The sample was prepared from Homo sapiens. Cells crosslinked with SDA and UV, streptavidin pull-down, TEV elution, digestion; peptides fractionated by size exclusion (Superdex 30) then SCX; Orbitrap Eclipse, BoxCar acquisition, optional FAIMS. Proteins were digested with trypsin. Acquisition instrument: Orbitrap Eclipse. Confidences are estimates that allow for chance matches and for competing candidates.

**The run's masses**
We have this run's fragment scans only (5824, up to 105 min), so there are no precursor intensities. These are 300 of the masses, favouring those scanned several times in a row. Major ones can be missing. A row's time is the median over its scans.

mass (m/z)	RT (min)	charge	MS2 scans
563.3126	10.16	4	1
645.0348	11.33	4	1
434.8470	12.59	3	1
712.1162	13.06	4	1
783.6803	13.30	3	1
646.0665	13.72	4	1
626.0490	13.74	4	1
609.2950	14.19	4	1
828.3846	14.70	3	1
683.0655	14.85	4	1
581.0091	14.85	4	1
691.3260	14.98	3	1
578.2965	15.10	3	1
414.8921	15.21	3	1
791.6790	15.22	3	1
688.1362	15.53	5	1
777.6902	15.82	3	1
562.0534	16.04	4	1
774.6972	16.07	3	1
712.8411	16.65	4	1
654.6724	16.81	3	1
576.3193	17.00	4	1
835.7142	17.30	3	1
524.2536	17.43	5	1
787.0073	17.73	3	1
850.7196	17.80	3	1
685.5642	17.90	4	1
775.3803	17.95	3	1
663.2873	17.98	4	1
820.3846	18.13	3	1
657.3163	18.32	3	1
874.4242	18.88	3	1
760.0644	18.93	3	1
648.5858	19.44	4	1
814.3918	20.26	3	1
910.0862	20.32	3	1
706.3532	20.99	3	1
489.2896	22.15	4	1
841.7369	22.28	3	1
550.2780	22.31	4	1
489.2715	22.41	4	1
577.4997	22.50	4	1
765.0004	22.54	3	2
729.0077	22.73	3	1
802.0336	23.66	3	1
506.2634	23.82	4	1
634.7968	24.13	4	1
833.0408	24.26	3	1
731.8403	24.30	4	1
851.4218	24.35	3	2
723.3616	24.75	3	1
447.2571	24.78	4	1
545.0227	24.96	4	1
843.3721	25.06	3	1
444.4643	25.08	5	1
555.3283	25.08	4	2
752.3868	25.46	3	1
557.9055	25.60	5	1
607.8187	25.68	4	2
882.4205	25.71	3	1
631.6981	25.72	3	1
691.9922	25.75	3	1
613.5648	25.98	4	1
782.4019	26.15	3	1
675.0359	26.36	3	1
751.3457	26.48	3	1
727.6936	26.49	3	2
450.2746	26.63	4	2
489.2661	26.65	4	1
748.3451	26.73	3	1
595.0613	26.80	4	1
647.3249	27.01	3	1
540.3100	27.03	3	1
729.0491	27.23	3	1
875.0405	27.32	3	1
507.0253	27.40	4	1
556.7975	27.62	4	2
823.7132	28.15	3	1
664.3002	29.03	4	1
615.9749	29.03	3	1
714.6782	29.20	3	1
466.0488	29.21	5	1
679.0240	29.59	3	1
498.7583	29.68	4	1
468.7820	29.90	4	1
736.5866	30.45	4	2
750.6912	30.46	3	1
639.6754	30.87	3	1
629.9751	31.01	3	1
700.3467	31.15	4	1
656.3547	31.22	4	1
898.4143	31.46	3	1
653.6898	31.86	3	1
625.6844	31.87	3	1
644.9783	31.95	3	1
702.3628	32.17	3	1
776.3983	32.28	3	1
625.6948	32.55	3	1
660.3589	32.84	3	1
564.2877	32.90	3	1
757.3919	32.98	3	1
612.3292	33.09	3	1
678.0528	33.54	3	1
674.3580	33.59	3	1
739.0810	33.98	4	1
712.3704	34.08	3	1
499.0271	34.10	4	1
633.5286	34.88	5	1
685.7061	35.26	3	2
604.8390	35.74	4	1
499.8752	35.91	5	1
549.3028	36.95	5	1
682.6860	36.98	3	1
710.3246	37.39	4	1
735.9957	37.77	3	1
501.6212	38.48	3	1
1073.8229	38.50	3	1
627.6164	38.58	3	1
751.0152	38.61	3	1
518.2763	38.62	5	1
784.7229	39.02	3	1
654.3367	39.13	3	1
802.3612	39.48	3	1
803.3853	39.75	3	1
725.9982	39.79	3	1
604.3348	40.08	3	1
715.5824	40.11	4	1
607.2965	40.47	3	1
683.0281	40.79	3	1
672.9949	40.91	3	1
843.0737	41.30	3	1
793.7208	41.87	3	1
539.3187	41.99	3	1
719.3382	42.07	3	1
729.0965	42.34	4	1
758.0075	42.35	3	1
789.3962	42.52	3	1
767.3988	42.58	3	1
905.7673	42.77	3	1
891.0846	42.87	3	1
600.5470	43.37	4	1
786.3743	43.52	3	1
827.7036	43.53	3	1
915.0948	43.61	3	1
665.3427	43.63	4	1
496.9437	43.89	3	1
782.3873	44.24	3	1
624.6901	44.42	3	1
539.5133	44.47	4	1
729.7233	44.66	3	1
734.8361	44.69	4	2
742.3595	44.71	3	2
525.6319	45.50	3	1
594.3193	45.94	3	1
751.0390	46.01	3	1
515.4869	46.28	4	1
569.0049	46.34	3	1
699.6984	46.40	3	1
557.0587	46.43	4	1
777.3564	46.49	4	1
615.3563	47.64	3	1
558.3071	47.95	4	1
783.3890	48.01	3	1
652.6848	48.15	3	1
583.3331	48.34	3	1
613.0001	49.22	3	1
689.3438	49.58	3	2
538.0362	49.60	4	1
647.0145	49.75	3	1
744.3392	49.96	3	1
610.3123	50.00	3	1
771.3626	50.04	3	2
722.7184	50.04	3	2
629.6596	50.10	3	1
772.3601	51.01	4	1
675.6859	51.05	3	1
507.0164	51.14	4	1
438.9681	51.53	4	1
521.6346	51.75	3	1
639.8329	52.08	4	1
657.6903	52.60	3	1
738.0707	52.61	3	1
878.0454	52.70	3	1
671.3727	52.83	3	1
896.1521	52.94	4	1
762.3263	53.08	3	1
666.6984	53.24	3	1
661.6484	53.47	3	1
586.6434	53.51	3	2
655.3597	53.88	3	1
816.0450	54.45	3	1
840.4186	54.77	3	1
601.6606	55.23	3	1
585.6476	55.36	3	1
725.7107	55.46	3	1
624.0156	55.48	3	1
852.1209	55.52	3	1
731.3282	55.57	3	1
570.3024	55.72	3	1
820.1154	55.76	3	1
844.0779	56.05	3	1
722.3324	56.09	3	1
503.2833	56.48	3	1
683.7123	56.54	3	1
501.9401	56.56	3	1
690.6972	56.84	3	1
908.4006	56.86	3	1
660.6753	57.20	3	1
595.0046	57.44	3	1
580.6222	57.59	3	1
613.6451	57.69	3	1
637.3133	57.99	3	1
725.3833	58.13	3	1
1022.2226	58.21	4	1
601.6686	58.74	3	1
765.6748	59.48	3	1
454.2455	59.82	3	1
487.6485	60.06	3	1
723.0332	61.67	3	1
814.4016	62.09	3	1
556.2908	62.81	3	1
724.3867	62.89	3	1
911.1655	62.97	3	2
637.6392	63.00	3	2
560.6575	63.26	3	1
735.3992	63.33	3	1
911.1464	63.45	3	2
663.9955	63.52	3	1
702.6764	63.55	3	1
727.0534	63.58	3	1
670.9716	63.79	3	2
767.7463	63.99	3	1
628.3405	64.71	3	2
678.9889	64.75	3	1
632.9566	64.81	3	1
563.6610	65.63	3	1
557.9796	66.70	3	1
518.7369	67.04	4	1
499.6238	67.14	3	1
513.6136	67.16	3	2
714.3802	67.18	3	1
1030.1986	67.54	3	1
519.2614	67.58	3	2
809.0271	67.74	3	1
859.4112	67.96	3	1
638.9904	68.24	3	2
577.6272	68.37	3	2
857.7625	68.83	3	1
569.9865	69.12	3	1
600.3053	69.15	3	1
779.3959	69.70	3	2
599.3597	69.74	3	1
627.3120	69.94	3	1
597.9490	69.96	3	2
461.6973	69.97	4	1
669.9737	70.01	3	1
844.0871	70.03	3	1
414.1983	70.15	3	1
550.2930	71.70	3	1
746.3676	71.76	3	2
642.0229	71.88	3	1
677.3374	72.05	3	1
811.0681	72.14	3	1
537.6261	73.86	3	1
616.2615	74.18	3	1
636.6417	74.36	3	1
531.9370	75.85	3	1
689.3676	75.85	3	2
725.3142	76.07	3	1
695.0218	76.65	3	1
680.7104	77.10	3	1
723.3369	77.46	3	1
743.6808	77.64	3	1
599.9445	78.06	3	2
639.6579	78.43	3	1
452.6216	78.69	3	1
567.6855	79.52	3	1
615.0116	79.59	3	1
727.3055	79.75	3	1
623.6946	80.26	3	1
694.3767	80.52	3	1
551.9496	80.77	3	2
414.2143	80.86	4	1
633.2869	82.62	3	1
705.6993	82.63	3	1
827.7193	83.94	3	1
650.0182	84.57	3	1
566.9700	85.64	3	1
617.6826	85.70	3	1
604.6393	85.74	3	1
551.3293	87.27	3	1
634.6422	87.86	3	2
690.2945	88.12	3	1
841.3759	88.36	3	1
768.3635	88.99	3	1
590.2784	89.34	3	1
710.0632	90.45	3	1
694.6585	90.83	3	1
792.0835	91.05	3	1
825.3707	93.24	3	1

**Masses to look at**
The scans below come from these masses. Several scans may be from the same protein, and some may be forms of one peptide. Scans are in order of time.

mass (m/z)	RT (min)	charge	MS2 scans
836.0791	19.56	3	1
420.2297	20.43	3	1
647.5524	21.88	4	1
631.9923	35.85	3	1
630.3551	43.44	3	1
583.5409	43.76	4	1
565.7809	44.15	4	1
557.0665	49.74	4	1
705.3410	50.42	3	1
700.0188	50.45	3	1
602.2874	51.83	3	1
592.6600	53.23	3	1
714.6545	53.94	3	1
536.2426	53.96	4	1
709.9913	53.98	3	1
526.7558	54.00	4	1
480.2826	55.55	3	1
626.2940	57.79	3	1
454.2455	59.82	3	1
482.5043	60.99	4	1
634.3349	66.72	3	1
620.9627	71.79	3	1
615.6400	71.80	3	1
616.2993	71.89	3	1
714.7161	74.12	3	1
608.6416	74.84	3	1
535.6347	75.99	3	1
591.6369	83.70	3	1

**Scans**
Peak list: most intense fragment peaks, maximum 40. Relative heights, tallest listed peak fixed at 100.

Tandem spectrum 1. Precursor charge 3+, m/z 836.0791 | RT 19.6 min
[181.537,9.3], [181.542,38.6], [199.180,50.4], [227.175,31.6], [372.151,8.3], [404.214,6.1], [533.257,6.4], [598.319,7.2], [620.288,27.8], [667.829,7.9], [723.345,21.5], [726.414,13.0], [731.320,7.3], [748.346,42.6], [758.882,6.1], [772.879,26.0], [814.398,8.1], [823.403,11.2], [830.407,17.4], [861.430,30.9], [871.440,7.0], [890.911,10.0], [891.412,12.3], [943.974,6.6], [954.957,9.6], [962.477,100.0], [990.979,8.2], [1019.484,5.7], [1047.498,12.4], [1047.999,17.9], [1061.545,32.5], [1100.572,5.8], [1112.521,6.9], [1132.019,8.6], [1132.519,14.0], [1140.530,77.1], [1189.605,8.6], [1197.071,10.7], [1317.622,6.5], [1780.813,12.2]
Identified fragments: 404.214 (y3 +QEK), 533.257 (y4 +E), 620.288 (y5 +S), 748.346 (y6 +Q), 861.430 (y7 +I), 962.477 (y8 +T), 1061.545 (y9 +V), 1189.605 (y10 +Q), 1780.813 (y15), 890.911 (y15^2), 954.957 (y16^2 +K), 1047.498 (y18^2 +NA), 1140.530 (y20^2 +GE), 1197.071 (y21^2 +L), 227.175 (b2 +IL), 598.319 (b6), 726.414 (b7 +K), 1100.572 (b10 +PNY), 1317.622 (b12 +GC(+57.02)), 723.345 (b13^2 +Q), 772.879 (b14^2 +V), 823.403 (b15^2 +T), 943.974 (b17^2 +IQ), 731.320 (y6-NH3), 1132.019 (y20-NH3^2), 814.398 (b15-H2O^2), 199.180 (a2), 830.407 (precursor-NH3^3), 372.151 (int. GENA), 891.412 (y15^2 13C), 1047.999 (y18^2 13C), 1132.519 (y20-NH3^2 13C)
Match: ILGENAKPNYGC(+57.02)QVTIQSEQEK
Match confidence: 99%
Source protein: Activating signal cointegrator 1 complex subunit 3 (ASCC3, Q8N3C0)

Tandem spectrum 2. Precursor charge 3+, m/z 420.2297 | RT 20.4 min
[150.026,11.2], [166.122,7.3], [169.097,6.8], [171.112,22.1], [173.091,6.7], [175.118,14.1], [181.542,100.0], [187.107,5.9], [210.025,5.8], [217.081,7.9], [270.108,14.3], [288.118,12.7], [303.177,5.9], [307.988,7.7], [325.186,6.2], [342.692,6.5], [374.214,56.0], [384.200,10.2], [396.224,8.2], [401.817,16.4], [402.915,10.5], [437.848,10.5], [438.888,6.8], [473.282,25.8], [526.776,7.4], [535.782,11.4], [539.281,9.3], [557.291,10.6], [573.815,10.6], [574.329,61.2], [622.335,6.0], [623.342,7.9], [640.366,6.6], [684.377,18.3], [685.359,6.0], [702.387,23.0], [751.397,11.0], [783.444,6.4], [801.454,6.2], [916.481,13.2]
Identified fragments: 175.118 (y1 +R), 303.177 (y2 +Q), 374.214 (y3 +A), 473.282 (y4 +V), 574.329 (y5 +T), 702.387 (y6 +Q), 801.454 (y7 +V), 916.481 (y8 +D), 171.112 (b2 +GL), 557.291 (b6), 684.377 (y6-H2O), 342.692 (y6-H2O^2), 783.444 (y7-H2O), 535.782 (y10-H2O^2), 325.186 (b4-H2O), 539.281 (b6-H2O), 173.091 (int. AT), 217.081 (int. TD), 270.108 (int. ATD-H2O), 288.118 (int. ATD)
Match: GLATDVQTVAQR
Match confidence: 99%
Source protein: Proteasome subunit beta type-3 (PSMB3, P49720)

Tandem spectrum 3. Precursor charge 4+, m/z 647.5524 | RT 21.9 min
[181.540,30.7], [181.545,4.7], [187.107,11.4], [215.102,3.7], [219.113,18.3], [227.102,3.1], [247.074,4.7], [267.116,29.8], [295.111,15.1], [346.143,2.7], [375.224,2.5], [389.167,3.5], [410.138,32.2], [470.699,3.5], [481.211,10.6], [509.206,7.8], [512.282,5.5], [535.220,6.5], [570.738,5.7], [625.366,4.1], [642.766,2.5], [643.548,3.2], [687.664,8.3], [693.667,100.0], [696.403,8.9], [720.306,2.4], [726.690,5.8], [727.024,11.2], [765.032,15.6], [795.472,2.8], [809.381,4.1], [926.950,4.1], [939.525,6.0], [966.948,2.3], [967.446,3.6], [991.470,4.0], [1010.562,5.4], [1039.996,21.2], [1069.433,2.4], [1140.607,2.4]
Identified fragments: 375.224 (y3 +VEK), 512.282 (y4 +H), 625.366 (y5 +L), 696.403 (y6 +A), 795.472 (y7 +V), 939.525 (y9 +GS), 1010.562 (y10 +A), 926.950 (y17^2), 991.470 (y18^2 +E), 1039.996 (y19^2 +P), 693.667 (y19^3), 726.690 (y20^3 +V), 765.032 (y21^3 +D), 295.111 (b2 +YM), 410.138 (b3 +D), 509.206 (b4 +V), 267.116 (a2), 481.211 (a4), 187.107 (int. SV), 215.102 (int. DV), 227.102 (int. PE), 247.074 (int. MD), 346.143 (int. MDV), 720.306 (int. PENNQH), 727.024 (y20^3 13C)
Match: YMDVPENNQHGYEAGSVALHVEK
Match confidence: 99%
Source protein: Dipeptidyl peptidase 9 (DPP9, Q86TI2)

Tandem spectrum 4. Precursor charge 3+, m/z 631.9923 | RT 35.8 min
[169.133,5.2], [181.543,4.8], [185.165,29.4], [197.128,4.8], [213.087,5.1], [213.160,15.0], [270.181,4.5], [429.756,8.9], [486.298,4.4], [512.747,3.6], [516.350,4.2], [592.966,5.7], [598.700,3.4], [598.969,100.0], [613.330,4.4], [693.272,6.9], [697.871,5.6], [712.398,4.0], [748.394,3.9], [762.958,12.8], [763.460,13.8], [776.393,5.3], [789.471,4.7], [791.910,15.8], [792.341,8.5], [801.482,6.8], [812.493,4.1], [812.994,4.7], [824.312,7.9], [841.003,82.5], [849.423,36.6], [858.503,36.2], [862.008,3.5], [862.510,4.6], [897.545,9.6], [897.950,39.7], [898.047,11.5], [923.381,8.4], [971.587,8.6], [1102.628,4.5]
Identified fragments: 516.350 (y4), 801.482 (y7 +GLD), 858.503 (y8 +G), 429.756 (y8^2), 971.587 (y9 +I), 486.298 (y9^2), 1102.628 (y10 +M), 697.871 (y12^2 +YE), 748.394 (y13^2 +T), 791.910 (y14^2 +S), 849.423 (y15^2 +D), 897.950 (y16^2 +P), 598.969 (y16^3), 197.128 (b2 +VP), 792.341 (b7), 923.381 (b8 +M), 169.133 (a2), 693.272 (int. PDSTYE)
Match: VPDSTYEMIGGLDKQIK
Match confidence: 99%
Source protein: 26S proteasome regulatory subunit 8 (PSMC5, P62195)

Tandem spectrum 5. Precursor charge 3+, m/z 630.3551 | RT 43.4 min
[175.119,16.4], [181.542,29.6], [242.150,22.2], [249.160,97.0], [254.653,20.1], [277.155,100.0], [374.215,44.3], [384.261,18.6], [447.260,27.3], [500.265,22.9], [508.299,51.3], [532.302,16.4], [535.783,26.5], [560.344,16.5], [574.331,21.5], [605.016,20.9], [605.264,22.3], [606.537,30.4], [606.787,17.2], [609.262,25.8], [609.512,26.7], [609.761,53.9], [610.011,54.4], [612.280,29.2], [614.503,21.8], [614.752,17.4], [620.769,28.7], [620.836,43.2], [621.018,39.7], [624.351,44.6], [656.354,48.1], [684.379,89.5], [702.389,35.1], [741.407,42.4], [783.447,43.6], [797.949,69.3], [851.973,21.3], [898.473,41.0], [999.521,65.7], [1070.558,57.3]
Relative to scan 2, this peptide measures about 630.38 Da heavier. The peaks in common include scan 2's y1, y3, y5 and y6.
Identified fragments: 175.119 (y1 +R), 374.215 (y3 +AQ), 574.331 (y5 +TV), 702.389 (y6 +Q), 277.155 (b2 +LY), 447.260 (b4 +IG), 560.344 (b5 +L), 684.379 (y6-H2O), 783.447 (y7-H2O), 898.473 (y8-H2O), 999.521 (y9-H2O), 500.265 (y9-H2O^2), 1070.558 (y10-H2O), 535.783 (y10-H2O^2), 620.836 (y12-H2O^2), 656.354 (y13-H2O^2), 741.407 (y15-H2O^2), 797.949 (y16-H2O^2), 249.160 (a2), 624.351 (precursor-H2O^3), 242.150 (int. GLA)
Match: LYIGLAGLATDVQTVAQR
Match confidence: 90%
Source protein: Proteasome subunit beta type-3 (PSMB3, P49720)

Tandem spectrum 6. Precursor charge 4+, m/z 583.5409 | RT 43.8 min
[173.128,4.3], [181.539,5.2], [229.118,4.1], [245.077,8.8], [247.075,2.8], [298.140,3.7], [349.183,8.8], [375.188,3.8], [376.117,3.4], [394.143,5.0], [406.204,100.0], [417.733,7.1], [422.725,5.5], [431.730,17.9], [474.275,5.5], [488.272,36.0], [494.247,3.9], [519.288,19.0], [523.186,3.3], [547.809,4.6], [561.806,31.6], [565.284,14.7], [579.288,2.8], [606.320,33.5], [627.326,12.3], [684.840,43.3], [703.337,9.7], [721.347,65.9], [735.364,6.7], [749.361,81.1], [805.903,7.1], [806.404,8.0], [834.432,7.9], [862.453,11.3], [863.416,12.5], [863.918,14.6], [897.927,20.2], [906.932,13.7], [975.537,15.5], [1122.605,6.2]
Identified fragments: 349.183 (y3 +SSR), 406.204 (y4 +G), 519.288 (y5 +I), 606.320 (y6 +S), 721.347 (y7 +D), 834.432 (y8 +I), 494.247 (b4), 565.284 (b5 +A), 375.188 (b7^2 +PS), 862.453 (b8 +I), 431.730 (b8^2), 975.537 (b9 +I), 488.272 (b9^2), 1122.605 (b10 +F), 561.806 (b10^2), 627.326 (b11^2 +M), 684.840 (b12^2 +D), 805.903 (b14^2 +EI), 863.416 (b15^2 +D), 906.932 (b16^2 +S), 703.337 (y7-H2O), 422.725 (b8-H2O^2), 897.927 (b16-H2O^2), 579.288 (precursor-NH3^4), 229.118 (int. ID), 245.077 (int. DE), 247.075 (int. MD), 376.117 (int. MDE), 394.143 (int. FMD), 523.186 (int. FMDE), 806.404 (b14^2 13C), 863.918 (b15^2 13C)
Match: AREHAPSIIFMDEIDSIGSSR
Match confidence: 99%
Source protein: 26S proteasome regulatory subunit 8 (PSMC5, P62195)

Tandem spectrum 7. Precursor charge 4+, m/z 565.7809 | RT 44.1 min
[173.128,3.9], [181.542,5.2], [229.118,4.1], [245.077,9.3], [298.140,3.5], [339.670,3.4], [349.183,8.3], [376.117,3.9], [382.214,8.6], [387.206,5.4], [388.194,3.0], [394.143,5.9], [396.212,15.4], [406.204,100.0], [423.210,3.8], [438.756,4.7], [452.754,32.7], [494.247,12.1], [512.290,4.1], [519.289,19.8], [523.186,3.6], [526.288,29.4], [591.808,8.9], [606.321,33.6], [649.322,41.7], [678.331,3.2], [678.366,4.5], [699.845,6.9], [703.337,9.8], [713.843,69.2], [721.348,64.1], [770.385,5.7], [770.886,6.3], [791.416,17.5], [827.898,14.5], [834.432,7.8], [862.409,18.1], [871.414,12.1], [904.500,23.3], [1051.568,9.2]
Against scan 6, the neutral mass is about 71.04 Da lighter. Shared peaks include scan 6's y3, y4, y5, y6, y7 and y8. Shifted by that mass, divided by the ion's charge: that scan's b4 to 423.210 (b3 here), b5 to 494.247 (b4 here), b7^2 to 339.670 (b6^2 here), b8 to 791.416 (b7 here), b8^2 to 396.212 (b7^2 here).
Identified fragments: 349.183 (y3 +SSR), 406.204 (y4 +G), 519.289 (y5 +I), 606.321 (y6 +S), 721.348 (y7 +D), 834.432 (y8 +I), 423.210 (b3 +REH), 494.247 (b4 +A), 678.331 (b6 +PS), 339.670 (b6^2), 791.416 (b7 +I), 396.212 (b7^2), 904.500 (b8 +I), 452.754 (b8^2), 1051.568 (b9 +F), 526.288 (b9^2), 591.808 (b10^2 +M), 649.322 (b11^2 +D), 713.843 (b12^2 +E), 770.385 (b13^2 +I), 827.898 (b14^2 +D), 871.414 (b15^2 +S), 388.194 (y4-H2O), 703.337 (y7-H2O), 387.206 (b7-H2O^2), 862.409 (b15-H2O^2), 229.118 (int. ID), 245.077 (int. DE), 376.117 (int. MDE), 394.143 (int. FMD), 523.186 (int. FMDE), 770.886 (b13^2 13C)
Match: REHAPSIIFMDEIDSIGSSR
Match confidence: 99%
Source protein: 26S proteasome regulatory subunit 8 (PSMC5, P62195)

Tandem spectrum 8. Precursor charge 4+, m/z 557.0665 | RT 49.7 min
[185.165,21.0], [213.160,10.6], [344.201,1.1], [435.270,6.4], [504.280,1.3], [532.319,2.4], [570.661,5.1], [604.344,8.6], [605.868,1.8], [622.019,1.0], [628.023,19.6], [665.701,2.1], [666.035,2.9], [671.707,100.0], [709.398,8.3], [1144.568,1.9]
Identified fragments: 435.270 (y8^2), 605.868 (y11^2 +ILD), 532.319 (y14^3 +RID), 570.661 (y15^3 +N(+0.98)), 604.344 (y16^3 +T), 628.023 (y17^3 +A), 671.707 (y18^3 +M), 709.398 (y19^3 +I), 213.160 (b2 +VI), 344.201 (b3 +M), 185.165 (a2)
Match: VIMATN(+0.98)RIDILDSALLRPGR
Match confidence: 80%
Source protein: 26S proteasome regulatory subunit 8 (PSMC5, P62195), if the peptide is right

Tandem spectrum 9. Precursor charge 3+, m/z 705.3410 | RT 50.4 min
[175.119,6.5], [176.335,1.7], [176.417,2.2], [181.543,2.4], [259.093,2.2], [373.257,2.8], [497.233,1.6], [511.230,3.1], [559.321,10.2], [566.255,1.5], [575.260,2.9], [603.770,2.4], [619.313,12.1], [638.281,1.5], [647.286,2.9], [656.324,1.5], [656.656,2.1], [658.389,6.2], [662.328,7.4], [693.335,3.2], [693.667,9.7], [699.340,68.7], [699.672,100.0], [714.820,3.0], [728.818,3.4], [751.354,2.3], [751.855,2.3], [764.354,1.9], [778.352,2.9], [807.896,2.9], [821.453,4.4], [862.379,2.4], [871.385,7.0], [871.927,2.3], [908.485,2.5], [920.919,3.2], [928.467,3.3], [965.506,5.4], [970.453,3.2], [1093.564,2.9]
Identified fragments: 175.119 (y1 +R), 373.257 (y3 +VV), 559.321 (y5 +GE), 658.389 (y6 +V), 821.453 (y7 +Y), 908.485 (y8 +S), 965.506 (y9 +G), 1093.564 (y10 +Q), 751.354 (y13^2 +LQE(+37.95)), 807.896 (y14^2 +L), 871.927 (y15^2 +Q), 928.467 (y16^2 +L), 619.313 (y16^3), 662.328 (y17^3 +E), 259.093 (b2 +EE), 699.340 (precursor-H2O^3), 699.672 (precursor-NH3^3), 751.855 (y13^2 13C)
Match: EELQLLQEQGSYVGEVVR with a calcium ion in place of two protons (+37.947 Da) (unlocalised)
Match confidence: 90%
Source protein: 26S proteasome regulatory subunit 8 (PSMC5, P62195)

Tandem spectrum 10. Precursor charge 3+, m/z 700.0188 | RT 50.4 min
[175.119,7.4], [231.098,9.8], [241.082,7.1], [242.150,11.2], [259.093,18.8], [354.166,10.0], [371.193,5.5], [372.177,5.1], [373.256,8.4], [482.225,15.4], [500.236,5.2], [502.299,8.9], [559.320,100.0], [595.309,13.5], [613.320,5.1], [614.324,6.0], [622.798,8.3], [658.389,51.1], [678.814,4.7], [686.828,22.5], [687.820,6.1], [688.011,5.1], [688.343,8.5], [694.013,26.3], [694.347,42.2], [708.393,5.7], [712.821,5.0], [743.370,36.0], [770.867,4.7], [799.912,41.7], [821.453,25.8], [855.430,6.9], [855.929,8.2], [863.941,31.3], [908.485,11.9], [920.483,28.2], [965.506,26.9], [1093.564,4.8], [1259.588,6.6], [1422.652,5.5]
Against scan 9, the neutral mass is about 15.97 Da lighter. Recurring here: scan 9's y1, y3, y5, y6, y7, y8, y9 and y10. Moved by the same mass, divided by the ion's charge: scan 9's y13^2 to 743.370, y14^2 to 799.912, y15^2 to 863.941, y16^2 to 920.483.
Identified fragments: 175.119 (y1 +R), 373.256 (y3 +VV), 502.299 (y4 +E), 559.320 (y5 +G), 658.389 (y6 +V), 821.453 (y7 +Y), 908.485 (y8 +S), 965.506 (y9 +G), 1093.564 (y10 +Q), 622.798 (y11^2 +E(+21.98)), 686.828 (y12^2 +Q), 743.370 (y13^2 +L), 799.912 (y14^2 +L), 863.941 (y15^2 +Q), 920.483 (y16^2 +L), 259.093 (b2 +EE), 372.177 (b3 +L), 500.236 (b4 +Q), 613.320 (b5 +L), 855.430 (y15-NH3^2), 241.082 (b2-H2O), 354.166 (b3-H2O), 482.225 (b4-H2O), 595.309 (b5-H2O), 708.393 (b6-H2O), 1259.588 (b11-H2O), 1422.652 (b12-H2O), 231.098 (a2), 694.013 (precursor-H2O^3), 694.347 (precursor-NH3^3), 242.150 (int. LQ), 371.193 (int. ELQ), 855.929 (y15-NH3^2 13C)
Match: EELQLLQEQGSYVGEVVR plus a sodium ion in place of a proton (+21.982 Da), site not determined
Match confidence: 90%
Source protein: 26S proteasome regulatory subunit 8 (PSMC5, P62195)

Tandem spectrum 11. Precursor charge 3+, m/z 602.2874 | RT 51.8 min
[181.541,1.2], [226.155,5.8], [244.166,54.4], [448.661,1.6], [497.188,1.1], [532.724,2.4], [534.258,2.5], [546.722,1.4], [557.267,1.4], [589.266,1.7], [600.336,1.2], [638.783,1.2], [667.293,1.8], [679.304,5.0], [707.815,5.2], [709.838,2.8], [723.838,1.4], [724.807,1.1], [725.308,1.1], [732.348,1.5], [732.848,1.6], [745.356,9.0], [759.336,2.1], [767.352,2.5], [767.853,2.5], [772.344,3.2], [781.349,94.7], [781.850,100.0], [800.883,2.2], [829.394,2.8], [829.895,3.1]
Identified fragments: 244.166 (y2 +PK), 600.336 (y6), 800.883 (y14^2), 534.258 (y14^3), 829.394 (y15^2 +G), 226.155 (y2-H2O), 829.895 (y15^2 13C)
Match: FGPYYTEPVIAGLDPK and a calcium ion in place of two protons (+37.947 Da), position not fixed by the fragments
Match confidence: 40%
Source protein: Proteasome subunit beta type-3 (PSMB3, P49720), if the peptide is right

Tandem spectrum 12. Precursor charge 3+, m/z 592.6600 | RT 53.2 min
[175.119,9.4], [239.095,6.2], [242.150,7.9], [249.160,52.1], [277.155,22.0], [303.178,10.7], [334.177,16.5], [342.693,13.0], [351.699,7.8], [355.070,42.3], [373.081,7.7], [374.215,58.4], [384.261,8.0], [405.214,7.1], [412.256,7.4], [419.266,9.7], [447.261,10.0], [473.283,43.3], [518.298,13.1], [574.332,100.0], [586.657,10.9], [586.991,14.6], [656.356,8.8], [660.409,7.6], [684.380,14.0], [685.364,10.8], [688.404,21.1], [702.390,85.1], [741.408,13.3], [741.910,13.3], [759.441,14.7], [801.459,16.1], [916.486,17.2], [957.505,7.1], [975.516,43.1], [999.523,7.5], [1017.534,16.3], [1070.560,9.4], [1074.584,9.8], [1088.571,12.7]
Relative to scan 5, this peptide measures about 113.09 Da lighter. The peaks in common include scan 5's y1, y3, y5 and y6. Moved by the same mass: scan 5's b4 to 334.177 (b3 here), b5 to 447.261 (b4 here).
Identified fragments: 175.119 (y1 +R), 303.178 (y2 +Q), 374.215 (y3 +A), 473.283 (y4 +V), 574.332 (y5 +T), 702.390 (y6 +Q), 351.699 (y6^2), 801.459 (y7 +V), 916.486 (y8 +D), 1017.534 (y9 +T), 1088.571 (y10 +A), 277.155 (b2 +YI), 334.177 (b3 +G), 447.261 (b4 +L), 518.298 (b5 +A), 688.404 (b7 +GL), 759.441 (b8 +A), 975.516 (b10 +TD), 1074.584 (b11 +V), 684.380 (y6-H2O), 685.364 (y6-NH3), 342.693 (y6-H2O^2), 999.523 (y9-H2O), 1070.560 (y10-H2O), 656.356 (y13-H2O^2), 741.408 (y15-H2O^2), 957.505 (b10-H2O), 249.160 (a2), 419.266 (a4), 660.409 (a7), 586.657 (precursor-H2O^3), 586.991 (precursor-NH3^3), 242.150 (int. GLA), 741.910 (y15-H2O^2 13C)
Match: YIGLAGLATDVQTVAQR
Match confidence: 99%
Source protein: Proteasome subunit beta type-3 (PSMB3, P49720)

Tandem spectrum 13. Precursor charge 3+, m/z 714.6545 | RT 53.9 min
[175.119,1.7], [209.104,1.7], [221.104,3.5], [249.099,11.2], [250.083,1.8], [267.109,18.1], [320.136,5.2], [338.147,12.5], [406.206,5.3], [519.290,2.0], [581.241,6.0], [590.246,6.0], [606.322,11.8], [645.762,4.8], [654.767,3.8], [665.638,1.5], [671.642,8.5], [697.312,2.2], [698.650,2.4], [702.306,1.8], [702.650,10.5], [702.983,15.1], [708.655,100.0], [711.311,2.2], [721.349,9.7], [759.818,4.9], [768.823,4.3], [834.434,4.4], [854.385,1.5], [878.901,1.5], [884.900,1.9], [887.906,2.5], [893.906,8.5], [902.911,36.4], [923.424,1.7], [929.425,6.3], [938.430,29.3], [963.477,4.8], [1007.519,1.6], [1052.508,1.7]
Identified fragments: no ion series assigned
Match: no reliable match

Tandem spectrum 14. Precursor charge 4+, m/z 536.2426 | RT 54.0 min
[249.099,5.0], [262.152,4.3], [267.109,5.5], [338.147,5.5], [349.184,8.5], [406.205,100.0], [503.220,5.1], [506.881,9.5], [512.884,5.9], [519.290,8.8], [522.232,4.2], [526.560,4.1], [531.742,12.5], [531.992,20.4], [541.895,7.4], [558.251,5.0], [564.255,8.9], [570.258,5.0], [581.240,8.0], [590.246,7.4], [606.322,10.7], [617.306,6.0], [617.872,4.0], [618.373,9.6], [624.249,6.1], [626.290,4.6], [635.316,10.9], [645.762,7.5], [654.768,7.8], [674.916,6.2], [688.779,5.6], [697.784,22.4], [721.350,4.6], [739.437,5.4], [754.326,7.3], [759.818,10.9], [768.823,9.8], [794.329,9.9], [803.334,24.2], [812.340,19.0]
Compared with scan 7, the neutral mass is about 118.15 Da lighter. Shared peaks include that scan's y3, y4, y5, y6 and y7. Moved by the same mass, divided by the ion's charge: scan 7's b12^2 to 654.768 (b11^2 here), b14^2 to 768.823 (b13^2 here), b15^2 to 812.340 (b14^2 here).
Identified fragments: 262.152 (y2 +SR), 349.184 (y3 +S), 406.205 (y4 +G), 519.290 (y5 +I), 606.322 (y6 +S), 721.350 (y7 +D), 624.249 (y11^2), 697.784 (y12^2 +F), 754.326 (y13^2 +I), 267.109 (b2 +EH), 338.147 (b3 +A), 522.232 (b5 +PS), 635.316 (b6 +I), 654.768 (b11^2), 768.823 (b13^2 +ID), 812.340 (b14^2 +S), 688.779 (y12-H2O^2), 249.099 (b2-H2O), 617.306 (b6-H2O), 645.762 (b11-H2O^2), 759.818 (b13-H2O^2), 803.334 (b14-H2O^2), 531.742 (precursor-H2O^4), 531.992 (precursor-NH3^4)
Match: EHAPSIIFMDEIDSIGSSR + a calcium ion in place of two protons (+37.947 Da) (site open)
Match confidence: 90%
Source protein: 26S proteasome regulatory subunit 8 (PSMC5, P62195)

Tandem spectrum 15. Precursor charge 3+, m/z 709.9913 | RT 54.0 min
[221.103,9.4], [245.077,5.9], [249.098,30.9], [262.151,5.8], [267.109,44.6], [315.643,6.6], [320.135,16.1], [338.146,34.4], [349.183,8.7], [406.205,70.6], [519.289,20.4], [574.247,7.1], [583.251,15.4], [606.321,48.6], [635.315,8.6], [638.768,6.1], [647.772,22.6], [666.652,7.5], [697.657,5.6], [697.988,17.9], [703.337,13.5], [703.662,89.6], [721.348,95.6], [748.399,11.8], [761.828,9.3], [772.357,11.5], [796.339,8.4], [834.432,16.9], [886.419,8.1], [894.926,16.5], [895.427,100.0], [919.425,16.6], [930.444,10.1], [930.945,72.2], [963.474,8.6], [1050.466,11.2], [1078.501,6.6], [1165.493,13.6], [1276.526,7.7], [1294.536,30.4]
Identified fragments: no ion series assigned
Match: not identified

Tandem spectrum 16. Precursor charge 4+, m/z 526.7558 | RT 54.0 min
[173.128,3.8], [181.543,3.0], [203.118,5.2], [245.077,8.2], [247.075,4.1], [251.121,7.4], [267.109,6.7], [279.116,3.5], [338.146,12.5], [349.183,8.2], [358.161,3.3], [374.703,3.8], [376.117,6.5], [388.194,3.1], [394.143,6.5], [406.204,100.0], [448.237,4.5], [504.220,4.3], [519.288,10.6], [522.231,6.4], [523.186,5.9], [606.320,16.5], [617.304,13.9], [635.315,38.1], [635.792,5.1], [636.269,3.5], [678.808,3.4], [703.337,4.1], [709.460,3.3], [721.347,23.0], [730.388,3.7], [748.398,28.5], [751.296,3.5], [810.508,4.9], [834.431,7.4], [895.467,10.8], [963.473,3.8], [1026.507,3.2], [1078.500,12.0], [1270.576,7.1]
Relative to scan 14, the neutral mass is about 37.95 Da lighter. Shared peaks include that scan's b3, b5, b6, y3, y4, y5, y6 and y7. Shifted by that mass, divided by the ion's charge: that scan's b11^2 to 635.792, y12^2 to 678.808.
Identified fragments: 349.183 (y3 +SSR), 406.204 (y4 +G), 519.288 (y5 +I), 606.320 (y6 +S), 721.347 (y7 +D), 834.431 (y8 +I), 963.473 (y9 +E), 1078.500 (y10 +D), 678.808 (y12^2 +FM), 267.109 (b2 +EH), 338.146 (b3 +A), 522.231 (b5 +PS), 635.315 (b6 +I), 748.398 (b7 +I), 374.703 (b7^2), 895.467 (b8 +F), 448.237 (b8^2), 1026.507 (b9 +M), 1270.576 (b11 +DE), 635.792 (b11^2), 388.194 (y4-H2O), 703.337 (y7-H2O), 504.220 (b5-H2O), 617.304 (b6-H2O), 730.388 (b7-H2O), 245.077 (int. DE), 247.075 (int. MD), 251.121 (int. FM-CO), 279.116 (int. FM), 358.161 (int. DEI), 376.117 (int. MDE), 394.143 (int. FMD), 523.186 (int. FMDE)
Match: EHAPSIIFMDEIDSIGSSR
Match confidence: 98%
Source protein: 26S proteasome regulatory subunit 8 (PSMC5, P62195)

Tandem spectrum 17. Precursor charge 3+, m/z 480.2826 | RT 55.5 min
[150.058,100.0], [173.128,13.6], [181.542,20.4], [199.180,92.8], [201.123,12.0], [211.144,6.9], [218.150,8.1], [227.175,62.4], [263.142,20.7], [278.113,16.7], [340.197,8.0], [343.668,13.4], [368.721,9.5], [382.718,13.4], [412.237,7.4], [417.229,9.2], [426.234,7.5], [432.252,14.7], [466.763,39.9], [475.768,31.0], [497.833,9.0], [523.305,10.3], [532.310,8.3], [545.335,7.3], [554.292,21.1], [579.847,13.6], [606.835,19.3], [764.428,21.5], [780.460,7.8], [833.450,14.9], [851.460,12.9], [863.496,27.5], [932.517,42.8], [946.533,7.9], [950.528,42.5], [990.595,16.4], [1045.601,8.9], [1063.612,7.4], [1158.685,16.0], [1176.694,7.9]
Identified fragments: 150.058 (y1 +M), 263.142 (y2 +L), 606.835 (y11^2), 227.175 (b2 +IL), 780.460 (b7), 990.595 (b9 +PL), 545.335 (b10^2 +V), 1176.694 (b11 +S), 1158.685 (b11-H2O), 579.847 (b11-H2O^2), 199.180 (a2), 173.128 (int. SL-CO), 201.123 (int. SL), 211.144 (int. LP), 340.197 (int. PNK), 554.292 (int. PNKVD)
Match: ILPNKVDPLVSLM
Match confidence: 99%
Source protein: 26S proteasome regulatory subunit 8 (PSMC5, P62195)

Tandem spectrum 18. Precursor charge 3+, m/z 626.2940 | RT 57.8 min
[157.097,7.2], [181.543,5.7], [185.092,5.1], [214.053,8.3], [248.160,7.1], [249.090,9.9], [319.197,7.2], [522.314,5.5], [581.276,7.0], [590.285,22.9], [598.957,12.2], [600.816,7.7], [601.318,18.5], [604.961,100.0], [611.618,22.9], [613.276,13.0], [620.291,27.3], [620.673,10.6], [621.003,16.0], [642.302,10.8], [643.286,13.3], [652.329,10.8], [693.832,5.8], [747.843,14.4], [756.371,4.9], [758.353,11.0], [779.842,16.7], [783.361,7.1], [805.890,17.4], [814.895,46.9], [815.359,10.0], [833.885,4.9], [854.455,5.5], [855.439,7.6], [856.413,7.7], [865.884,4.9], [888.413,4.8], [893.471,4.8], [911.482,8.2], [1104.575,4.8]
Identified fragments: 248.160 (y2 +TK), 319.197 (y3 +A), 652.329 (y6 +GFE), 758.353 (y13^2), 814.895 (y14^2 +L), 888.413 (y15^2 +M(+15.99)), 249.090 (b2 +TM(+15.99)), 805.890 (y14-H2O^2), 856.413 (y15-CH4SO^2), 185.092 (b2-CH4SO), 604.961 (precursor-CH4SO^3), 620.291 (precursor-H2O^3)
Match: TM(+15.99)LELLNQLDGFEATK, carrying a calcium ion in place of two protons (+37.947 Da) at an undetermined site
Match confidence: 40%
Source protein: 26S proteasome regulatory subunit 8 (PSMC5, P62195), if the peptide is right

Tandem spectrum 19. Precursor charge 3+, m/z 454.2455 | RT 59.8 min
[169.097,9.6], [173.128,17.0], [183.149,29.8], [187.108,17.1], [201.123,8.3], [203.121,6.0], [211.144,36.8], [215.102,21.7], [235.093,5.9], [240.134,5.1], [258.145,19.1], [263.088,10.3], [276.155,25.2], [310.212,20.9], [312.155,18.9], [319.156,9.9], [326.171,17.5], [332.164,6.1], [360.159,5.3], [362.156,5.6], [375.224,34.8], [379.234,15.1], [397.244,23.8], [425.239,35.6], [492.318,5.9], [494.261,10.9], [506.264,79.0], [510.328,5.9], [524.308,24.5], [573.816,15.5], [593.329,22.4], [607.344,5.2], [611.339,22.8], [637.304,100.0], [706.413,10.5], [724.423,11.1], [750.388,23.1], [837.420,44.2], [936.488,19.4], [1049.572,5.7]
Identified fragments: 276.155 (y2 +EK), 375.224 (y3 +V), 506.264 (y4 +M), 637.304 (y5 +M), 319.156 (y5^2), 750.388 (y6 +L), 837.420 (y7 +S), 936.488 (y8 +V), 1049.572 (y9 +L), 573.816 (y10^2 +P), 215.102 (b2 +VD), 312.155 (b3 +P), 425.239 (b4 +L), 524.308 (b5 +V), 611.339 (b6 +S), 724.423 (b7 +L), 258.145 (y2-H2O), 593.329 (b6-H2O), 706.413 (b7-H2O), 187.108 (a2), 397.244 (a4), 173.128 (int. SL-CO), 183.149 (int. PL-CO), 201.123 (int. SL), 211.144 (int. PL), 235.093 (int. MM-CO), 263.088 (int. MM), 310.212 (int. PLV), 326.171 (int. DPL), 332.164 (int. SLM), 360.159 (int. MVE), 362.156 (int. MMV), 510.328 (int. PLVSL)
Match: VDPLVSLMMVEK
Match confidence: 99%
Source protein: 26S proteasome regulatory subunit 8 (PSMC5, P62195)

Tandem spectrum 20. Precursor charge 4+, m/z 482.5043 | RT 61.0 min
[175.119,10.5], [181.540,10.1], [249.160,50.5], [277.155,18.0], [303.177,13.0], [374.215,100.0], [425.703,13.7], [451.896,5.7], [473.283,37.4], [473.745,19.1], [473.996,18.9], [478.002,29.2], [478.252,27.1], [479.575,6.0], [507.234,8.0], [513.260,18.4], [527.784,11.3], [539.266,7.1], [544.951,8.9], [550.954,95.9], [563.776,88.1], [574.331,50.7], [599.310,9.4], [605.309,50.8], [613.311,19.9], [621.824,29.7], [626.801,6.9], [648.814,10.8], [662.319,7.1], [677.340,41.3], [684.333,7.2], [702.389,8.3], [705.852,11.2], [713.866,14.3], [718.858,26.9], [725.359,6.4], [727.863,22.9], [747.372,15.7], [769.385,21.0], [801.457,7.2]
Compared with scan 5, the neutral mass is about 37.94 Da heavier. Shared peaks include that scan's b2, y1, y3, y5 and y6.
Identified fragments: 175.119 (y1 +R), 303.177 (y2 +Q), 374.215 (y3 +A), 473.283 (y4 +V), 574.331 (y5 +T), 702.389 (y6 +Q), 801.457 (y7 +V), 648.814 (y12^2), 684.333 (y13^2 +A), 769.385 (y15^2 +GL), 277.155 (b2 +LY), 249.160 (a2), 478.002 (precursor-H2O^4), 478.252 (precursor-NH3^4)
Match: LYIGLAGLATDVQTVAQR with a calcium ion in place of two protons (+37.947 Da); the site is not settled
Match confidence: 90%
Source protein: Proteasome subunit beta type-3 (PSMB3, P49720)

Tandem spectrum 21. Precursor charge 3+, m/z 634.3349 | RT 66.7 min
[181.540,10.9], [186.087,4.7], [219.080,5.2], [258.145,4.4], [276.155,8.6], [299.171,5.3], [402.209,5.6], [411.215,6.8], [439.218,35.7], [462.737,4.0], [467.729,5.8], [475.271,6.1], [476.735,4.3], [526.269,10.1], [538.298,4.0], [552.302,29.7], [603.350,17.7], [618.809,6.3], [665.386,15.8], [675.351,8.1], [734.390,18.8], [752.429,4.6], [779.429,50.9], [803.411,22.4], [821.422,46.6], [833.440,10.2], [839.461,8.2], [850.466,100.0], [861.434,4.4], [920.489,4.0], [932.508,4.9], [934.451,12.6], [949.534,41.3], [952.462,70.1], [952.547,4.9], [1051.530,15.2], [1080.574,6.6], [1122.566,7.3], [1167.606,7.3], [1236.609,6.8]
Identified fragments: 276.155 (y2 +EK), 439.218 (y3 +Y), 552.302 (y4 +L), 665.386 (y5 +L), 779.429 (y6 +N), 850.466 (y7 +A), 949.534 (y8 +V), 475.271 (y8^2), 1080.574 (y9 +M), 1167.606 (y10 +S), 603.350 (b5), 734.390 (b6 +M), 821.422 (b7 +S), 411.215 (b7^2), 952.462 (b8 +M), 476.735 (b8^2), 1051.530 (b9 +V), 526.269 (b9^2), 1122.566 (b10 +A), 1236.609 (b11 +N), 618.809 (b11^2), 675.351 (b12^2 +L), 258.145 (y2-H2O), 833.440 (y7-NH3), 932.508 (y8-NH3), 803.411 (b7-H2O), 402.209 (b7-H2O^2), 934.451 (b8-H2O), 467.729 (b8-H2O^2), 186.087 (int. AN), 219.080 (int. MS), 299.171 (int. ANL)
Match: KPYTLMSMVANLLYEK
Match confidence: 99%
Source protein: Proteasome subunit beta type-3 (PSMB3, P49720)

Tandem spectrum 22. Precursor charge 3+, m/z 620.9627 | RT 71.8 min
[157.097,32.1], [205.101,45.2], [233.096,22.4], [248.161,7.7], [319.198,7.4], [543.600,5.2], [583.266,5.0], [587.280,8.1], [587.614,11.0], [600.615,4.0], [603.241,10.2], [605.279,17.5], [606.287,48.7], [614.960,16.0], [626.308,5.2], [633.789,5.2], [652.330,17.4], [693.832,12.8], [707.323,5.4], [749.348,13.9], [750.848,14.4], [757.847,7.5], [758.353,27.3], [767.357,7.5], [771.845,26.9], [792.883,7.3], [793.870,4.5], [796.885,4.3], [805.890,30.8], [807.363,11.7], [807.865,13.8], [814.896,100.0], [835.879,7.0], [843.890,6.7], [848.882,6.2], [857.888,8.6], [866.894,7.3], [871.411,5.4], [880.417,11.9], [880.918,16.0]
Identified fragments: 248.161 (y2 +TK), 319.198 (y3 +A), 652.330 (y6 +GFE), 693.832 (y12^2), 758.353 (y13^2 +E), 814.896 (y14^2 +L), 543.600 (y14^3), 880.417 (y15^2 +M), 587.280 (y15^3), 233.096 (b2 +TM), 749.348 (y13-H2O^2), 805.890 (y14-H2O^2), 871.411 (y15-H2O^2), 205.101 (a2), 614.960 (precursor-H2O^3), 587.614 (y15^3 13C), 880.918 (y15^2 13C)
Match: TMLELLNQLDGFEATK and a calcium ion in place of two protons (+37.947 Da), position not fixed by the fragments
Match confidence: 40%
Source protein: 26S proteasome regulatory subunit 8 (PSMC5, P62195), if the peptide is right

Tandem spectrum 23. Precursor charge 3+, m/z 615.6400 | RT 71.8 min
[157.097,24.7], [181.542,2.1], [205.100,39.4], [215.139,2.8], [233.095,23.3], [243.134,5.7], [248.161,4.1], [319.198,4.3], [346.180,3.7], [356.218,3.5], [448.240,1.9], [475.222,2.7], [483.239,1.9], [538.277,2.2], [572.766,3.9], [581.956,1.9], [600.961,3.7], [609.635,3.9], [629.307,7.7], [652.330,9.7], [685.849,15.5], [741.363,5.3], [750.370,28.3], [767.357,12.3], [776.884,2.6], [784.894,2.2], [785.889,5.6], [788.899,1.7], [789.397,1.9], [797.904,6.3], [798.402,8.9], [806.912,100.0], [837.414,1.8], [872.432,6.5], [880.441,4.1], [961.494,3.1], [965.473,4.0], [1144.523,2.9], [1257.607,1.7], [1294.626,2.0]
Identified fragments: no ion series assigned
Match: not identified

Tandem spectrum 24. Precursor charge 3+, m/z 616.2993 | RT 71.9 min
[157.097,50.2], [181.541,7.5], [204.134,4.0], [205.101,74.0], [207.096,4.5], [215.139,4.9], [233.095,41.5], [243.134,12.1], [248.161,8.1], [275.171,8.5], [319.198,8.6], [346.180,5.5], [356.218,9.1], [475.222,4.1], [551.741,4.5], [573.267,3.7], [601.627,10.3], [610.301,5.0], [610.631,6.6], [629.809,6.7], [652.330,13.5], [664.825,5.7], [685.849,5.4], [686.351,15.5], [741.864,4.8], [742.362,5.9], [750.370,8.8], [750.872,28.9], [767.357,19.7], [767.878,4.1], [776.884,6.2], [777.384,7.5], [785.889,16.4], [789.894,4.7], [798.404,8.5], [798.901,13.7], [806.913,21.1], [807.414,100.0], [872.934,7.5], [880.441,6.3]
Identified fragments: 248.161 (y2 +TK), 319.198 (y3 +A), 652.330 (y6 +GFE), 767.357 (y7 +D), 880.441 (y8 +L), 233.095 (b2 +TM), 346.180 (b3 +L), 742.362 (y13-H2O^2), 798.901 (y14-H2O^2), 205.101 (a2), 610.301 (precursor-H2O^3), 610.631 (precursor-H2O^3 13C)
Match: TMLELLNQLDGFEATK with an aluminium ion in place of three protons (+23.958 Da) (unlocalised)
Match confidence: 40%
Source protein: 26S proteasome regulatory subunit 8 (PSMC5, P62195), if the peptide is right

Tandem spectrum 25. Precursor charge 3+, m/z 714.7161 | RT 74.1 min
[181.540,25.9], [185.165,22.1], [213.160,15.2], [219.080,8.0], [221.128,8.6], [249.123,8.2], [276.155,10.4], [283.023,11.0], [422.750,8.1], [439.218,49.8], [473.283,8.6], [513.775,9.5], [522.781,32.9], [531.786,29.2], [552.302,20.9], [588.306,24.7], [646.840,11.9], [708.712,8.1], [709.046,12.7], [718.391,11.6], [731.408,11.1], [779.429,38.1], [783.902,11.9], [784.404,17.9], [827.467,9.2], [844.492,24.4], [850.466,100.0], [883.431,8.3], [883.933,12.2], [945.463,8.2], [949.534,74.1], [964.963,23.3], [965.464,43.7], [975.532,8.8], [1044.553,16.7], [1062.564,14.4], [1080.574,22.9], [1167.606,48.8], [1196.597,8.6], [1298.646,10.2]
Relative to scan 21, the neutral mass is about 241.14 Da heavier. Recurring here: scan 21's y2, y3, y4, y6, y7, y8, y9 and y10. Shifted by that mass, divided by the ion's charge: that scan's b5 to 844.492 (b7 here), b6 to 975.532 (b8 here), b7 to 1062.564 (b9 here), b7^2 to 531.786 (b9^2 here), b9^2 to 646.840 (b11^2 here).
Identified fragments: 276.155 (y2 +EK), 439.218 (y3 +Y), 552.302 (y4 +L), 779.429 (y6 +NL), 850.466 (y7 +A), 949.534 (y8 +V), 1080.574 (y9 +M), 1167.606 (y10 +S), 1298.646 (y11 +M), 731.408 (b6), 844.492 (b7 +L), 422.750 (b7^2), 975.532 (b8 +M), 1062.564 (b9 +S), 531.786 (b9^2), 646.840 (b11^2 +MV), 827.467 (b7-NH3), 1044.553 (b9-H2O), 522.781 (b9-H2O^2), 588.306 (b10-H2O^2), 708.712 (precursor-H2O^3), 709.046 (precursor-NH3^3), 219.080 (int. MS)
Match: QIKPYTLMSMVANLLYEK
Match confidence: 99%
Source protein: Proteasome subunit beta type-3 (PSMB3, P49720)

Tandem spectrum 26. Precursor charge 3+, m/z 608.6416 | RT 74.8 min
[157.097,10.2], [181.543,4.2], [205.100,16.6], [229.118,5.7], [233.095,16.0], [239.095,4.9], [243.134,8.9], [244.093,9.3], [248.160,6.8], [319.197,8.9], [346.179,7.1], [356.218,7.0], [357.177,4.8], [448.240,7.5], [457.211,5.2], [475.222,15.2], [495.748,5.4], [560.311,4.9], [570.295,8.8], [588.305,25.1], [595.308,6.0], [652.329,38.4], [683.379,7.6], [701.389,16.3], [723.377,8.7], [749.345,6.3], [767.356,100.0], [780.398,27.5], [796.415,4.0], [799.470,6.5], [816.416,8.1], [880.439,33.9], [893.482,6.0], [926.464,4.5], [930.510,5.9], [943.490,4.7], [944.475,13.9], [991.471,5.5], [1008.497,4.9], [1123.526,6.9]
Identified fragments: 248.160 (y2 +TK), 319.197 (y3 +A), 448.240 (y4 +E), 595.308 (y5 +F), 652.329 (y6 +G), 767.356 (y7 +D), 880.439 (y8 +L), 1008.497 (y9 +Q), 1123.526 (y10 +N(+0.98)), 796.415 (y14^2), 233.095 (b2 +TM), 346.179 (b3 +L), 475.222 (b4 +E), 588.305 (b5 +L), 701.389 (b6 +L), 816.416 (b7 +N(+0.98)), 944.475 (b8 +Q), 749.345 (y7-H2O), 991.471 (y9-NH3), 495.748 (y9-H2O^2), 457.211 (b4-H2O), 570.295 (b5-H2O), 683.379 (b6-H2O), 926.464 (b8-H2O), 205.100 (a2), 560.311 (a5), 229.118 (int. LN(+0.98)), 243.134 (int. LE), 244.093 (int. N(+0.98)Q), 356.218 (int. LEL), 357.177 (int. LN(+0.98)Q)
Match: TMLELLN(+0.98)QLDGFEATK
Match confidence: 98%
Source protein: 26S proteasome regulatory subunit 8 (PSMC5, P62195)

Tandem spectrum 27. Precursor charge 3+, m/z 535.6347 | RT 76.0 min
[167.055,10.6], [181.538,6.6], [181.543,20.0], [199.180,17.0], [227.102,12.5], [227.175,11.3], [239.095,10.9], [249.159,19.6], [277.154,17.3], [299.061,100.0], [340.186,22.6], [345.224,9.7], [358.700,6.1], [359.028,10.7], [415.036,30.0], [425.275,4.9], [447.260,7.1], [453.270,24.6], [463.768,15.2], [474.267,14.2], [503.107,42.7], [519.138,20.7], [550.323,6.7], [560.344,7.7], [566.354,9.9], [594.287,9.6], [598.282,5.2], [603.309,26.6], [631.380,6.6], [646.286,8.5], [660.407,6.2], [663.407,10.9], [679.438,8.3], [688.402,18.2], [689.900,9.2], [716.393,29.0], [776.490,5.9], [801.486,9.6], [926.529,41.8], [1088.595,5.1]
Relative to scan 5, this peptide measures about 284.16 Da lighter. Shared peaks include that scan's b2, b4 and b5.
Identified fragments: 277.154 (b2 +LY), 447.260 (b4 +IG), 560.344 (b5 +L), 631.380 (b6 +A), 688.402 (b7 +G), 801.486 (b8 +L), 1088.595 (b11 +ATD), 249.159 (a2), 660.407 (a7)
Match: LYIGLAGLATDVQTVA
Match confidence: 90%
Source protein: Proteasome subunit beta type-3 (PSMB3, P49720)

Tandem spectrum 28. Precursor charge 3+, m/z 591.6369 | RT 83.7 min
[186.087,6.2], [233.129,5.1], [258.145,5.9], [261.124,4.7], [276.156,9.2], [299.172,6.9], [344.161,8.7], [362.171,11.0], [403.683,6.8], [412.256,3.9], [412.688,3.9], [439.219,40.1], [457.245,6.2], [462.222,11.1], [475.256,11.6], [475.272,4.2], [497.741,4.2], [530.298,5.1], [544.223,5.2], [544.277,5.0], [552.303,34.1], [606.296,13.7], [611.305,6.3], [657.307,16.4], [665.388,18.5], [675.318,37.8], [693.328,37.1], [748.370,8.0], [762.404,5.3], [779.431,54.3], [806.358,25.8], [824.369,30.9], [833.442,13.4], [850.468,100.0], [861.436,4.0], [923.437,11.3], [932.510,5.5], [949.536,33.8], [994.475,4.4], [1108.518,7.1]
Against scan 21, this peptide measures about 128.09 Da lighter. The peaks in common include that scan's y2, y3, y4, y5, y6, y7, y8 and y8^2. Moved by the same mass: that scan's b5 to 475.256 (b4 here), b6 to 606.296 (b5 here), b7 to 693.328 (b6 here), b8 to 824.369 (b7 here), b9 to 923.437 (b8 here).
Identified fragments: 276.156 (y2 +EK), 439.219 (y3 +Y), 552.303 (y4 +L), 665.388 (y5 +L), 779.431 (y6 +N), 850.468 (y7 +A), 949.536 (y8 +V), 475.272 (y8^2), 261.124 (b2 +PY), 362.171 (b3 +T), 475.256 (b4 +L), 606.296 (b5 +M), 693.328 (b6 +S), 824.369 (b7 +M), 923.437 (b8 +V), 994.475 (b9 +A), 1108.518 (b10 +N), 258.145 (y2-H2O), 762.404 (y6-NH3), 833.442 (y7-NH3), 932.510 (y8-NH3), 344.161 (b3-H2O), 457.245 (b4-H2O), 675.318 (b6-H2O), 806.358 (b7-H2O), 233.129 (a2), 186.087 (int. AN), 299.172 (int. ANL), 412.256 (int. ANLL)
Match: PYTLMSMVANLLYEK
Match confidence: 99%
Source protein: Proteasome subunit beta type-3 (PSMB3, P49720)

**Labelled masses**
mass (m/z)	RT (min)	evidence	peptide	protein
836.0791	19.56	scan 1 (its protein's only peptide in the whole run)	ILGENAKPNYGC(+57.02)QVTIQSEQEK	ASCC3 (rests on one peptide)
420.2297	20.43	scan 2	GLATDVQTVAQR	PSMB3
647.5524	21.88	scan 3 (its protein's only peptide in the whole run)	YMDVPENNQHGYEAGSVALHVEK	DPP9 (rests on one peptide)
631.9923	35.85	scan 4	VPDSTYEMIGGLDKQIK	PSMC5
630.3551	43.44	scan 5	LYIGLAGLATDVQTVAQR	PSMB3
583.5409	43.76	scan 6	AREHAPSIIFMDEIDSIGSSR	PSMC5
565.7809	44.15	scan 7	REHAPSIIFMDEIDSIGSSR	PSMC5
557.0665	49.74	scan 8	VIMATN(+0.98)RIDILDSALLRPGR (uncertain)	PSMC5, if the peptide is right
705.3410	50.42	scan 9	EELQLLQEQGSYVGEVVR and a calcium ion in place of two protons (+37.947 Da), position not fixed by the fragments	PSMC5
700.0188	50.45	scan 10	EELQLLQEQGSYVGEVVR with a sodium ion in place of a proton (+21.982 Da); the site is not settled	PSMC5
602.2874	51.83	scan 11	FGPYYTEPVIAGLDPK with a calcium ion in place of two protons (+37.947 Da); the site is not settled (only a guess)	PSMB3, if the peptide is right
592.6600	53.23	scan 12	YIGLAGLATDVQTVAQR	PSMB3
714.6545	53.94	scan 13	no label	-
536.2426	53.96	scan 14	EHAPSIIFMDEIDSIGSSR with a calcium ion in place of two protons (+37.947 Da); the site is not settled	PSMC5
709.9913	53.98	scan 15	no label	-
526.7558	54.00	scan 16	EHAPSIIFMDEIDSIGSSR	PSMC5
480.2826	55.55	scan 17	ILPNKVDPLVSLM	PSMC5
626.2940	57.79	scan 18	TM(+15.99)LELLNQLDGFEATK with a calcium ion in place of two protons (+37.947 Da); the site is not settled (only a guess)	PSMC5, if the peptide is right
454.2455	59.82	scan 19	VDPLVSLMMVEK	PSMC5
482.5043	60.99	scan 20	LYIGLAGLATDVQTVAQR with a calcium ion in place of two protons (+37.947 Da) (unlocalised)	PSMB3
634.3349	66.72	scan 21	KPYTLMSMVANLLYEK	PSMB3
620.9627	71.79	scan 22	TMLELLNQLDGFEATK with a calcium ion in place of two protons (+37.947 Da); the site is not settled (only a guess)	PSMC5, if the peptide is right
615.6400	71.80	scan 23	no label	-
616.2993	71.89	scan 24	TMLELLNQLDGFEATK and an aluminium ion in place of three protons (+23.958 Da), position not fixed by the fragments (only a guess)	PSMC5, if the peptide is right
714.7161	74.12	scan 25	QIKPYTLMSMVANLLYEK	PSMB3
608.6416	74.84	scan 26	TMLELLN(+0.98)QLDGFEATK	PSMC5
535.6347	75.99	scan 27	LYIGLAGLATDVQTVA	PSMB3
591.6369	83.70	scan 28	PYTLMSMVANLLYEK	PSMB3

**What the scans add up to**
- Scans 2, 5, 12, 20, 21, 25, 27 and 28: 7 peptides of Proteasome subunit beta type-3 (PSMB3, P49720). These scans cover residues 49-66 and 81-98 of its 205 residues. Scan 11 may belong here too.
- Scans 4, 6, 7, 9, 10, 14, 16, 17, 19 and 26: 8 peptides of 26S proteasome regulatory subunit 8 (PSMC5, P62195). These scans cover residues 61-78, 126-159, 238-258 and 272-287 of its 406 residues. Scans 8, 18, 22 and 24 may belong here too.